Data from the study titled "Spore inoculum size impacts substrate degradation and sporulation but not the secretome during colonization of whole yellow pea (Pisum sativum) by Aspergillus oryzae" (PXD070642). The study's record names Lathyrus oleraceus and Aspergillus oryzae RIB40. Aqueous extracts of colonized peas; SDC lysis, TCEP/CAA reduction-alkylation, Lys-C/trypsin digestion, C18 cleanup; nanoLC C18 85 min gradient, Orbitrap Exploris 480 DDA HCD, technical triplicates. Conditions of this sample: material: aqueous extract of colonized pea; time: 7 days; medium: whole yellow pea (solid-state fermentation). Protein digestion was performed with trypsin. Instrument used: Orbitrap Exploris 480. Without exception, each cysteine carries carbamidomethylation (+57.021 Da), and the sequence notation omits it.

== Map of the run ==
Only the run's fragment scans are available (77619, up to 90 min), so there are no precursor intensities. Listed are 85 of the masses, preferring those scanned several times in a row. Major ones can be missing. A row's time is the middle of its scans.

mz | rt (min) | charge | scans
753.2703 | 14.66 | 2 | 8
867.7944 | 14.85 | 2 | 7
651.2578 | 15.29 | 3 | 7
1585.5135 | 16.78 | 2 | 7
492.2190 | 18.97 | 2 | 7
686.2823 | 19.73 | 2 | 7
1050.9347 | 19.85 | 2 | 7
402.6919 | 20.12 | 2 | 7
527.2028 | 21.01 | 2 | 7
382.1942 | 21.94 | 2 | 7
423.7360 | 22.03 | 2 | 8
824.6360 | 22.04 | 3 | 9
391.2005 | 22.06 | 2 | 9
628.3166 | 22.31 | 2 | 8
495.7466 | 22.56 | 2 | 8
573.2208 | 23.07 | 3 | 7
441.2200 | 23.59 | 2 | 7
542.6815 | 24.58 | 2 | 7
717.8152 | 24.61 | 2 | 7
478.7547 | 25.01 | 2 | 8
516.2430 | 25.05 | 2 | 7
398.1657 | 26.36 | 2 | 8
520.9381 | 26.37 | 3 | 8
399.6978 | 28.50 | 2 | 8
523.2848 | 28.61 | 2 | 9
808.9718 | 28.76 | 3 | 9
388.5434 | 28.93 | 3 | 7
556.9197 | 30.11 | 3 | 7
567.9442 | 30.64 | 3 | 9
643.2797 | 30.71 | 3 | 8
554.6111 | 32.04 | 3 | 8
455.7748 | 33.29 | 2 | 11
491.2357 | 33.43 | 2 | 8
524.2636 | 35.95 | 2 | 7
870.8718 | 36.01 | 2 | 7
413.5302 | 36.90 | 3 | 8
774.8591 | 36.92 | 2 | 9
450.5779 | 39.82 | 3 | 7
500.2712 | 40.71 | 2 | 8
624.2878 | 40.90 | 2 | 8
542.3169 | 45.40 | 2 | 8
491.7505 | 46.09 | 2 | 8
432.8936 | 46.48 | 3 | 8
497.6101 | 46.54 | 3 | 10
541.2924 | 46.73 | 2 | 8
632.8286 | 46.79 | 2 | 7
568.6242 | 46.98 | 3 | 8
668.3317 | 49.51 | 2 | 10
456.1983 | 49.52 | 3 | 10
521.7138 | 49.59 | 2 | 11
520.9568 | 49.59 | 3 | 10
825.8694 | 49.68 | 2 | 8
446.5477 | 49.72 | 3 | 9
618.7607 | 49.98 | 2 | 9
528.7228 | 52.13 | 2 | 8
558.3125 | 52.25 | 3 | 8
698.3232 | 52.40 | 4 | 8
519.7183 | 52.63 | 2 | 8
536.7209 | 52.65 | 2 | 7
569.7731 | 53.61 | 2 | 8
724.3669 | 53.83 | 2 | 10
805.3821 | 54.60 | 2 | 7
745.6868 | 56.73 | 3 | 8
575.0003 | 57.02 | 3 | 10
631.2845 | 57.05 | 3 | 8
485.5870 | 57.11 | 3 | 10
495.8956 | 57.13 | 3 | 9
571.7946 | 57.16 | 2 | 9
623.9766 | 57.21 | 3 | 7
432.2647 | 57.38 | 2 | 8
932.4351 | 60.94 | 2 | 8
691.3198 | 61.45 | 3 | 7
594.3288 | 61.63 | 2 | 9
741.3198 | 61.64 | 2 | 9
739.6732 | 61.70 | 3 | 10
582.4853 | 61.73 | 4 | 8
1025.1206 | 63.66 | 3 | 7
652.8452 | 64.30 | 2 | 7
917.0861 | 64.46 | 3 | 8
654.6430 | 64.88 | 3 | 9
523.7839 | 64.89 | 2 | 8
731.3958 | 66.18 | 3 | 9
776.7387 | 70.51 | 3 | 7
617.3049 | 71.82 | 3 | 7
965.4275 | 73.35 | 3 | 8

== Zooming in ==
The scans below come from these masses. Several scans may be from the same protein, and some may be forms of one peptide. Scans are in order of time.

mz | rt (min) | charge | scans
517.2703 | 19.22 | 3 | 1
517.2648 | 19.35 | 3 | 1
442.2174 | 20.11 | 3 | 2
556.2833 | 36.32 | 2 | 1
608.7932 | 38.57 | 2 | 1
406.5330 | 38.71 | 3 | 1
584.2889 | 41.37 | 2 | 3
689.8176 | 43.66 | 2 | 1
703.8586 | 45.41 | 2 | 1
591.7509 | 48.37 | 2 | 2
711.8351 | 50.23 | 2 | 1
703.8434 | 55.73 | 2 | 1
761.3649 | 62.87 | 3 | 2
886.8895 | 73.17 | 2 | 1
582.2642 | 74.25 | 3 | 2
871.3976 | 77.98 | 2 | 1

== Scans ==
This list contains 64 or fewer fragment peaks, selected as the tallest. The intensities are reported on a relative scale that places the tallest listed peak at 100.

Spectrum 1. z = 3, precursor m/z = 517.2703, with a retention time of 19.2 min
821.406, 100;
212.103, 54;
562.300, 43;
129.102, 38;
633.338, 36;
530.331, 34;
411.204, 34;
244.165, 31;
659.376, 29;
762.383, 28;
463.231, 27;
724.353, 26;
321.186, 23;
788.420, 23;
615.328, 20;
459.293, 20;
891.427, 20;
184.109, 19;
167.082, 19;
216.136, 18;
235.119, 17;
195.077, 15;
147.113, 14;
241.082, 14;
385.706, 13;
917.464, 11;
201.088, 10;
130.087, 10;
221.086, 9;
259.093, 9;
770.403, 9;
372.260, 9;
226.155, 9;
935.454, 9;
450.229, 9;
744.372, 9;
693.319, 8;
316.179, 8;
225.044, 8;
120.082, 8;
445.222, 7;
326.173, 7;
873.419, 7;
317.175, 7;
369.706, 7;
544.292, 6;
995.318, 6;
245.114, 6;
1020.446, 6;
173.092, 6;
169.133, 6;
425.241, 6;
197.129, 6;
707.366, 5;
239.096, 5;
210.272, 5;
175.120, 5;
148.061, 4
Interpretation: HPVEVAEEEASKPK (fairly high)
Ion assignments:
y1-H2O	129.102
y1-NH3	130.087
y1	147.113
internal PV-CO	169.133
internal AE-CO	173.092
internal PV	197.129
internal AE	201.088
internal SK	216.136
y2-H2O	226.155
b2	235.119
internal EE-H2O	241.082
y2	244.165
internal EE	259.093
b3-H2O	316.179
b6++	317.175
y6-H2O++	321.186
internal PVE	326.173
y3	372.260
y7-H2O++	385.706
internal PVEV	425.241
b4-H2O	445.222
y8-H2O++	450.229
y4	459.293
b4	463.231
y5	530.331
y10++	544.292
b5	562.300
b6-H2O	615.328
b6	633.338
y6	659.376
b7-H2O	744.372
b7	762.383
y7-H2O	770.403
y7	788.420
b8-H2O	873.419
b8	891.427
y8	917.464

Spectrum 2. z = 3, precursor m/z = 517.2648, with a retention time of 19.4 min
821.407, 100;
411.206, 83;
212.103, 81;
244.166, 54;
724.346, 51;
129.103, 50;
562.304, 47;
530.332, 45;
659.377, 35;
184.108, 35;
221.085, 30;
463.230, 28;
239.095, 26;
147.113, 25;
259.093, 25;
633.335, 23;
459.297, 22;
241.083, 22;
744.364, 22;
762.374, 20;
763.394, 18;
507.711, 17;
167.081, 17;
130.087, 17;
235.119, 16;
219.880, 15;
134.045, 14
The same precursor as scan 1 and at about the same time. The peaks in common include that scan's b5, b6, b7, y1, y2, y4, y5 and y6.
Interpretation: HPVEVAEEEASKPK (high)
Ion assignments:
y1-H2O	129.103
y1-NH3	130.087
y1	147.113
b2	235.119
y2	244.166
y4	459.297
b4	463.230
y5	530.332
b5	562.304
b6	633.335
y6	659.377
b7-H2O	744.364
b7	762.374

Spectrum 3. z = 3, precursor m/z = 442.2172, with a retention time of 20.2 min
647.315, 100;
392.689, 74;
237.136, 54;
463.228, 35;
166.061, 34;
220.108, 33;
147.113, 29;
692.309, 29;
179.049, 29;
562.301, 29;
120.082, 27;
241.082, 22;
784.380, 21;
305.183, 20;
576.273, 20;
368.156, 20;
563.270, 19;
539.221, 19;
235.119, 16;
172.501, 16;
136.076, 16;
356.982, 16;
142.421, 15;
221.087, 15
Against scan 2, this peptide measures about 225.14 Da lighter. The peaks in common include that scan's b2, b4, b5 and y1. Moved by the same mass: scan 2's y5 to 305.183 (y3 here).
Interpretation: HPVEVAEEEASK (high)
Ion assignments:
y1	147.113
b2	235.119
y3	305.183
b4	463.228
b5	562.301
y5	563.270
y6	692.309

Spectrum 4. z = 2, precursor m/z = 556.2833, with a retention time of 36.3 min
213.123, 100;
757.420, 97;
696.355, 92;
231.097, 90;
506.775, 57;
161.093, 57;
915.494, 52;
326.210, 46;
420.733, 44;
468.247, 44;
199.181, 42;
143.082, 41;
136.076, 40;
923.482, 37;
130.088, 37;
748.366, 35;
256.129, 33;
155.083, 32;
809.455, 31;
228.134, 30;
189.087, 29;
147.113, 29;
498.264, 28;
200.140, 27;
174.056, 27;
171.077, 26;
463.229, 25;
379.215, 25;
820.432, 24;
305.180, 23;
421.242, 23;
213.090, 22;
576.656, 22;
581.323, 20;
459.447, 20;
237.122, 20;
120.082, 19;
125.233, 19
Interpretation: STNIDIYASK (high)
Ion assignments:
y1-NH3	130.088
imm Y	136.076
y1	147.113
a2	161.093
b2-H2O	171.077
b2	189.087
y3	305.180
y4	468.247
y5	581.323
y6	696.355
y7	809.455
y8	923.482

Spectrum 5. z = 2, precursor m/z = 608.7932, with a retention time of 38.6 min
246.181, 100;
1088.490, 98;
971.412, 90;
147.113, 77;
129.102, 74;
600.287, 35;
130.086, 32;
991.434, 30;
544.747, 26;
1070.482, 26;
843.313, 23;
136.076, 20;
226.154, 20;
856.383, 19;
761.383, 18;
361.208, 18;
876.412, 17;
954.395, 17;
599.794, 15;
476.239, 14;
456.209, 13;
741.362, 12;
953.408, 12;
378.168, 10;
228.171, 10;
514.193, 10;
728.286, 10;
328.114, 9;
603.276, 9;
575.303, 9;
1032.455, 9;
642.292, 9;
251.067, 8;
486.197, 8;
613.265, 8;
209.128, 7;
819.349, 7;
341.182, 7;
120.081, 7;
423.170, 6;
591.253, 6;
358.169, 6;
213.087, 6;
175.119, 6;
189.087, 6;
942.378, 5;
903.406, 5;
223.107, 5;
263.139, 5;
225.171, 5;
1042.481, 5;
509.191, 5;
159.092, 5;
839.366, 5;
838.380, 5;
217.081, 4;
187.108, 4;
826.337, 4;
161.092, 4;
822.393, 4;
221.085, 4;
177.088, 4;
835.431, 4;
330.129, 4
Interpretation: KPDDWVDDVK (high)
Ion assignments:
y1-H2O	129.102
y1-NH3	130.086
y1	147.113
imm W	159.092
b2-NH3	209.128
internal PD	213.087
b2	226.154
y2-H2O	228.171
y2	246.181
internal PDD	328.114
internal VDD	330.129
b3	341.182
y3	361.208
b4	456.209
y4	476.239
internal PDDW	514.193
y9++	544.747
y5	575.303
prec-H2O++	599.794
prec-NH3++	600.287
internal PDDWV	613.265
b5	642.292
internal PDDWVD	728.286
b6	741.362
y6	761.383
b7-H2O	838.380
b7	856.383
y7	876.412
b8-H2O	953.408
b8	971.412
y8	991.434
a9	1042.481
b9	1070.482
y9	1088.490

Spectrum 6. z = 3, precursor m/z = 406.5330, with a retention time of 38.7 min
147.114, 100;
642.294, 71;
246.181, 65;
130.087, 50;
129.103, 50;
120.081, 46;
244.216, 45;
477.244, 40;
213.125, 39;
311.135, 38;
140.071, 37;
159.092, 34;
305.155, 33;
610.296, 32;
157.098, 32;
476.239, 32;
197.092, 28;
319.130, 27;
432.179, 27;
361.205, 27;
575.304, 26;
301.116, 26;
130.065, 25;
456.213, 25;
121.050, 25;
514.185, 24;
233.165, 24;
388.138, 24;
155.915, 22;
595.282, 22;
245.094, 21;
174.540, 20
Interpretation: KPDDWVDDVK with an M+1 precursor (high)
Ion assignments:
y1-H2O	129.103
y1-NH3	130.087
y1	147.114
imm W	159.092
y2	246.181
y3	361.205
b4	456.213
y4	476.239
y5	575.304
b5	642.294

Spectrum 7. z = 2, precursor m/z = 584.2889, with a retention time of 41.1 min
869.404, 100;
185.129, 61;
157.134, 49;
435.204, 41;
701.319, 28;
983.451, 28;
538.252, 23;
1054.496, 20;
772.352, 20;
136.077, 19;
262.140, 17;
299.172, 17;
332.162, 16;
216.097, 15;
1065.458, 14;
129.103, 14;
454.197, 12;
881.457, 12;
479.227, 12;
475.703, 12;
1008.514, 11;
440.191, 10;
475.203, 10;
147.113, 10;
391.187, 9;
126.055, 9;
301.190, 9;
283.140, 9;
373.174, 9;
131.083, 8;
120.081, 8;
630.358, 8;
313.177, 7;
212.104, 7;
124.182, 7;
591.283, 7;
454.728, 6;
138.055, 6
Interpretation: IANPAYFEDK (high)
Ion assignments:
imm F	120.081
y1-H2O	129.103
imm Y	136.077
y1	147.113
a2	157.134
b2	185.129
internal NP	212.104
y2	262.140
internal ANP	283.140
b3	299.172
internal PAY	332.162
y3-H2O	373.174
y3	391.187
y7++	435.204
internal PAYF	479.227
y4	538.252
y5	701.319
y6	772.352
y7	869.404
y8	983.451
y9	1054.496

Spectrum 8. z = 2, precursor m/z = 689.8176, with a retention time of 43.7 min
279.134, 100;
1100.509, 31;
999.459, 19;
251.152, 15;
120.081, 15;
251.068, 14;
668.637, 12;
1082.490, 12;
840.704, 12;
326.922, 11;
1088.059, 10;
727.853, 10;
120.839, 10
Interpretation: LHAEEFSNATPY (fairly high)
Ion assignments:
imm F	120.081
b2	251.152
y2	279.134
b9	999.459
b10-H2O	1082.490
b10	1100.509

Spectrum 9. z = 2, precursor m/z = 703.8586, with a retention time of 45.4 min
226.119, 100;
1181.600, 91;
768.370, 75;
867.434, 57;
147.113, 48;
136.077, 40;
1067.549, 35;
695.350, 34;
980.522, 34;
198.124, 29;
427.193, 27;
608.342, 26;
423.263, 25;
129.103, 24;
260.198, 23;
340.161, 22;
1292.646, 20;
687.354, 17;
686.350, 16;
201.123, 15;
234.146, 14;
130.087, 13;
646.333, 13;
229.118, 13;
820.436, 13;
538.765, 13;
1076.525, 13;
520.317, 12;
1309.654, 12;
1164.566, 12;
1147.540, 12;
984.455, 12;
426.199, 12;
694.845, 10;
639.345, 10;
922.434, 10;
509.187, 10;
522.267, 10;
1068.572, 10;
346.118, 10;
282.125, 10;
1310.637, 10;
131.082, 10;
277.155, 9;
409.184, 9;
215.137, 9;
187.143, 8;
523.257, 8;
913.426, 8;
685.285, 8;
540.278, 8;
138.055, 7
Interpretation: PQNSLVCGGAYLK (high)
Ion assignments:
y1-H2O	129.103
y1-NH3	130.087
imm Y	136.077
y1	147.113
a2	198.124
internal SL	201.123
b2	226.119
y2	260.198
internal YL	277.155
b3	340.161
internal CGGA	346.118
b4-H2O	409.184
y3	423.263
b4	427.193
b5-H2O	522.267
b5-NH3	523.257
b5	540.278
y6	608.342
b6	639.345
y12-H2O++	646.333
prec-H2O++	694.845
prec-NH3++	695.350
y7	768.370
y8	867.434
b9	913.426
y9	980.522
b10	984.455
y10	1067.549
y11-NH3	1164.566
y11	1181.600
y12-NH3	1292.646
y12	1309.654

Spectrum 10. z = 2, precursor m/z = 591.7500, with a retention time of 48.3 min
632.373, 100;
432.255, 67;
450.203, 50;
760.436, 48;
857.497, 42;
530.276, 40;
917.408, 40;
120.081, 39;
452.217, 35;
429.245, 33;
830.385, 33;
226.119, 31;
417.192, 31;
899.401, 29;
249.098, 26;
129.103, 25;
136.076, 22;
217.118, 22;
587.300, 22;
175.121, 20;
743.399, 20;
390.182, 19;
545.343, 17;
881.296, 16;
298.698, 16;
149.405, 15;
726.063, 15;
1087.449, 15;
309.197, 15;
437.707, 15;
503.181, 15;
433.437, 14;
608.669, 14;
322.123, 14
Interpretation: unknown

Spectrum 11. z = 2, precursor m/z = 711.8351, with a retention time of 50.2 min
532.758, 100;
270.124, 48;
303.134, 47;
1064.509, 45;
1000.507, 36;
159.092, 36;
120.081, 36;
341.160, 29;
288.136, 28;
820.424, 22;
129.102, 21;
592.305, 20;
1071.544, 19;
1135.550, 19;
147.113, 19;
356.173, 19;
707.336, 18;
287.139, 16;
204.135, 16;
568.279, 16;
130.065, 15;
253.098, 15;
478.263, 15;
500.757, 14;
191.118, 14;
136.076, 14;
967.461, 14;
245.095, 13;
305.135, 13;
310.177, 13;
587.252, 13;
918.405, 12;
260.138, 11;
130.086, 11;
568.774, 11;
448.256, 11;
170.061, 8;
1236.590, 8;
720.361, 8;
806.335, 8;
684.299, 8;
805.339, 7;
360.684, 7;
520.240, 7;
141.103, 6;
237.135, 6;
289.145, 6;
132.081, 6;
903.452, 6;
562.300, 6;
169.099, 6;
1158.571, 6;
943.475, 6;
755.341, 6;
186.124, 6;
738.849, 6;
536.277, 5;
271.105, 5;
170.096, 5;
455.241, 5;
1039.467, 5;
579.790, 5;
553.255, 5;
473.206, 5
Interpretation: WTAPM(+15.99)IDNPAYK (high)
Ion assignments:
y1-H2O	129.102
y1-NH3	130.086
imm Y	136.076
internal AP-CO	141.103
y1	147.113
imm W	159.092
internal AP	169.099
internal PM(+15.99)	245.095
a2	260.138
b2-H2O	270.124
b2	288.136
y2	310.177
b3-H2O	341.160
internal PM(+15.99)ID	473.206
y4	478.263
y9-CH4SO++	500.757
y9++	532.758
y10-CH4SO++	536.277
y10++	568.279
internal PM(+15.99)IDN	587.252
y5	592.305
internal PM(+15.99)IDNP	684.299
y6	707.336
y7	820.424
y8-CH4SO	903.452
y8	967.461
y9	1064.509
y10	1135.550
y11	1236.590
Likely co-fragmented peptide: AFHVHQFGDNTNGCTSAGPHFNPFGK/4 at m/z 711.83, with y2 204.135, b3 356.173, y4 448.256, b4 455.241, y5 562.300, b6 720.361, y8 943.475, y9 1000.507, y10 1071.544, y11 1158.571

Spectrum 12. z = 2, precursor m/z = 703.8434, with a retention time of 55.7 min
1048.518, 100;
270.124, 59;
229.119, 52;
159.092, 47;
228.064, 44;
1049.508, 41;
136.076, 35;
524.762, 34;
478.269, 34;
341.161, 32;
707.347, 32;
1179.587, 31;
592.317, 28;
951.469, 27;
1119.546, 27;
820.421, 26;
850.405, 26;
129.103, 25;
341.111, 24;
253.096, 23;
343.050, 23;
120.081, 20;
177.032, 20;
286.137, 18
Against scan 11, the neutral mass is about 15.98 Da lighter. Recurring here: that scan's y4, y5, y6 and y7. Shifted by that mass, divided by the ion's charge: that scan's y8 to 951.469, y9 to 1048.518, y9++ to 524.762, y10 to 1119.546.
Interpretation: WTAPMIDNPAYK (high)
Ion assignments:
y1-H2O	129.103
imm Y	136.076
imm W	159.092
internal ID	229.119
b2-H2O	270.124
b3-H2O	341.161
y4	478.269
y9++	524.762
y5	592.317
y6	707.347
y7	820.421
y8	951.469
y9	1048.518
y10	1119.546

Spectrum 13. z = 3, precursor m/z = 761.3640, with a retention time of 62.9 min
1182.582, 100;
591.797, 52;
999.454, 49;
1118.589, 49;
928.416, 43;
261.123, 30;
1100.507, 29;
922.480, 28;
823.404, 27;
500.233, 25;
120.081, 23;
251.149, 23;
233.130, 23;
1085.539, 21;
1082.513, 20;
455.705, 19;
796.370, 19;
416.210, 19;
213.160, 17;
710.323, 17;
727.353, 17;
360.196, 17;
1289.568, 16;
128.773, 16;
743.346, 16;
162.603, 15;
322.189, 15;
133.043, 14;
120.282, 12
Against scan 8, this peptide measures about 903.45 Da heavier. The peaks in common include scan 8's b2, b9 and b10. Moved by the same mass: scan 8's y2 to 1182.582 (y10 here).
Interpretation: LHAEEFSNATPYVIM(+15.99)FGPDK (high)
Ion assignments:
imm F	120.081
internal VI	213.160
internal PY-CO	233.130
b2	251.149
internal PY	261.123
b3	322.189
internal PYV	360.196
y4	416.210
b8-H2O++	455.705
b9++	500.233
y10++	591.797
y6	710.323
b6	727.353
b7-H2O	796.370
y7	823.404
y8	922.480
b8	928.416
b9	999.454
y9	1085.539
b10	1100.507
y10-CH4SO	1118.589
y10	1182.582

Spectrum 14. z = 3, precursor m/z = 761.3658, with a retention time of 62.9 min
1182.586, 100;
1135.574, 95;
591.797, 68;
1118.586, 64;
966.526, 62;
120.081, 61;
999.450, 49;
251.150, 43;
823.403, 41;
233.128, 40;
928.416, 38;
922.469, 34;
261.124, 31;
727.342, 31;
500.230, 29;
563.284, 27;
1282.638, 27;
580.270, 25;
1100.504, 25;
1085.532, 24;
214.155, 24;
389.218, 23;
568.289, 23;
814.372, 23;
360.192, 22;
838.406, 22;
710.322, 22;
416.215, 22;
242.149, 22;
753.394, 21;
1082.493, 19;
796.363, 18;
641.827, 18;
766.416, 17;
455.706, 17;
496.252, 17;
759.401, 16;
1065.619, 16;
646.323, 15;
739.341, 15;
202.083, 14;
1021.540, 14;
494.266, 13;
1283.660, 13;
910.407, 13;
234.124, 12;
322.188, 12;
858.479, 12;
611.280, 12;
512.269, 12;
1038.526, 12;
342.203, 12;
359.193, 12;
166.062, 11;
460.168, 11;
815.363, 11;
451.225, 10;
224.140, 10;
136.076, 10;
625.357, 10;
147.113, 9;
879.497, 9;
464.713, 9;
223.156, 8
The same precursor as scan 13 and at about the same time. Recurring here: scan 13's b10, y4, y6, y7, y8, y9, y10 and y10++.
Interpretation: LHAEEFSNATPYVIM(+15.99)FGPDK (high)
Ion assignments:
imm F	120.081
imm Y	136.076
y1	147.113
internal SN	202.083
a2	223.156
internal PY-CO	233.128
b2	251.150
internal PY	261.124
b3	322.188
y3	359.193
internal PYV	360.192
y4	416.215
b4	451.225
b8-H2O++	455.706
b8++	464.713
b9++	500.230
y5	563.284
b5	580.270
y10++	591.797
y6-CH4SO	646.323
y6	710.322
b6	727.342
y7-CH4SO	759.401
b7-H2O	796.363
b7	814.372
y7	823.403
b8-H2O	910.407
y8	922.469
b8	928.416
b9	999.450
y9-CH4SO	1021.540
b10-H2O	1082.493
y9	1085.532
b10	1100.504
y10-CH4SO	1118.586
y10	1182.586

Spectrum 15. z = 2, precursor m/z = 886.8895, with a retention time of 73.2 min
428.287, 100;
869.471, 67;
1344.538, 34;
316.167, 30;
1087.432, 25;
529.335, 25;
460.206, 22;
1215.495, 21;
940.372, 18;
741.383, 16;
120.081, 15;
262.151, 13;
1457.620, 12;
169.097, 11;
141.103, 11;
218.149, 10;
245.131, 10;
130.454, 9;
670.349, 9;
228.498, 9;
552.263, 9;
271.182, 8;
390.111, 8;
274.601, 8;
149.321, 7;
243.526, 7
Interpretation: APFLEQFTDDW(+31.99)ESR (fairly high)
Ion assignments:
imm F	120.081
a2	141.103
b2	169.097
y2	262.151
b3	316.167
y7	940.372
y8	1087.432
y9	1215.495
y10	1344.538
y11	1457.620

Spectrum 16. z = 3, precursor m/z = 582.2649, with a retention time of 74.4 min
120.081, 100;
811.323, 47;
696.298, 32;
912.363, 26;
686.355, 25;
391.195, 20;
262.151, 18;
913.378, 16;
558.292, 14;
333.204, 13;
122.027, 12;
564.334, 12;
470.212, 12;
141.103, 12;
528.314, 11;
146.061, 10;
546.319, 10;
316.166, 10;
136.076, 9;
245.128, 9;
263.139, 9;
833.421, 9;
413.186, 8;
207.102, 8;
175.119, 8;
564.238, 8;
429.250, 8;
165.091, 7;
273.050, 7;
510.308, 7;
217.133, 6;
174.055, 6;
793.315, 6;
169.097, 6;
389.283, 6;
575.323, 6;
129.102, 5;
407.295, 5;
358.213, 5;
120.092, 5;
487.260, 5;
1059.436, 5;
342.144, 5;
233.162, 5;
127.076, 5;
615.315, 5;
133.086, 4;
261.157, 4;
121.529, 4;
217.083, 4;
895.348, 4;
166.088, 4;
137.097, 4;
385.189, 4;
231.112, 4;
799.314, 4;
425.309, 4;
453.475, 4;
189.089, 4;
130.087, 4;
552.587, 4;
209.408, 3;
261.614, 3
Compared with scan 15, the neutral mass is about 27.99 Da lighter. The peaks in common include scan 15's b2, b3 and y2. Moved by the same mass: that scan's y7 to 912.363, y8 to 1059.436.
Interpretation: APFLEQFTDDW(+3.99)ESR (fairly high)
Ion assignments:
imm F	120.081
a2	141.103
b2	169.097
y1	175.119
internal TD	217.083
internal PF-CO	217.133
internal PF	245.128
y2	262.151
b3	316.166
internal PFL	358.213
y3	391.195
b4	429.250
b5	558.292
y4-NH3	564.238
internal PFLEQ	615.315
b6	686.355
y5	696.298
y6-H2O	793.315
y6	811.323
b7	833.421
y7-NH3	895.348
y7	912.363
y8	1059.436

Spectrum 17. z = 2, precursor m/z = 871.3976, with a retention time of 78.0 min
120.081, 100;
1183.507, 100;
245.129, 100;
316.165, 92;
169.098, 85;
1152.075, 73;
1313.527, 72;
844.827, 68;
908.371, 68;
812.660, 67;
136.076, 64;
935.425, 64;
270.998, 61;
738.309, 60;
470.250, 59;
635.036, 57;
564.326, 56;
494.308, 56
Interpretation: APFLEQFTDDWESR with an M+1 precursor (medium)
Ion assignments:
imm F	120.081
b2	169.098
y2-NH3	245.129
b3	316.165
y7	908.371
y9	1183.507

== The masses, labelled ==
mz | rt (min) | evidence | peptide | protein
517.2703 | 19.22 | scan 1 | HPVEVAEEEASKPK | DNA, SC009 (Q2UUH4)
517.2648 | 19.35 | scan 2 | HPVEVAEEEASKPK | DNA, SC009 (Q2UUH4)
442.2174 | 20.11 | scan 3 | HPVEVAEEEASK | DNA, SC009 (Q2UUH4)
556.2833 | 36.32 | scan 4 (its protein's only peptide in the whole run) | STNIDIYASK | DNA, SC011 (Q2U175) (rests on one peptide)
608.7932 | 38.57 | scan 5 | KPDDWVDDVK | DNA, SC009 (Q2UUH4)
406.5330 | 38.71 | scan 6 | KPDDWVDDVK with an M+1 precursor | DNA, SC009 (Q2UUH4)
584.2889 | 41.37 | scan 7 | IANPAYFEDK | DNA, SC009 (Q2UUH4)
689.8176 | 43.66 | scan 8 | LHAEEFSNATPY | DNA, SC009 (Q2UUH4)
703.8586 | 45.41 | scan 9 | PQNSLVCGGAYLK | DNA, SC009 (Q2UUH4)
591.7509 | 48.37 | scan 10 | no label | -
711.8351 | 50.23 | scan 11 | WTAPM(+15.99)IDNPAYK | DNA, SC009 (Q2UUH4)
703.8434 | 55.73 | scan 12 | WTAPMIDNPAYK | DNA, SC009 (Q2UUH4)
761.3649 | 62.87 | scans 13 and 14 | LHAEEFSNATPYVIM(+15.99)FGPDK | DNA, SC009 (Q2UUH4)
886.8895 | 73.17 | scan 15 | APFLEQFTDDW(+31.99)ESR | DNA, SC009 (Q2UUH4)
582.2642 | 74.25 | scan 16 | APFLEQFTDDW(+3.99)ESR | DNA, SC009 (Q2UUH4)
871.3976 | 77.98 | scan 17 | APFLEQFTDDWESR with an M+1 precursor (uncertain) | DNA, SC009 (Q2UUH4), if the peptide is right

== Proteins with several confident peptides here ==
- Scans 1, 2, 3, 5, 6, 7, 8, 9, 11, 12, 13, 14, 15 and 16: 9 peptides of DNA, SC009 (AO090009000313, Q2UUH4). These scans cover residues 48-61, 135-147, 155-174, 260-269, 360-371, 379-388 and 436-449 of its 562 residues. Scan 17 may belong here too.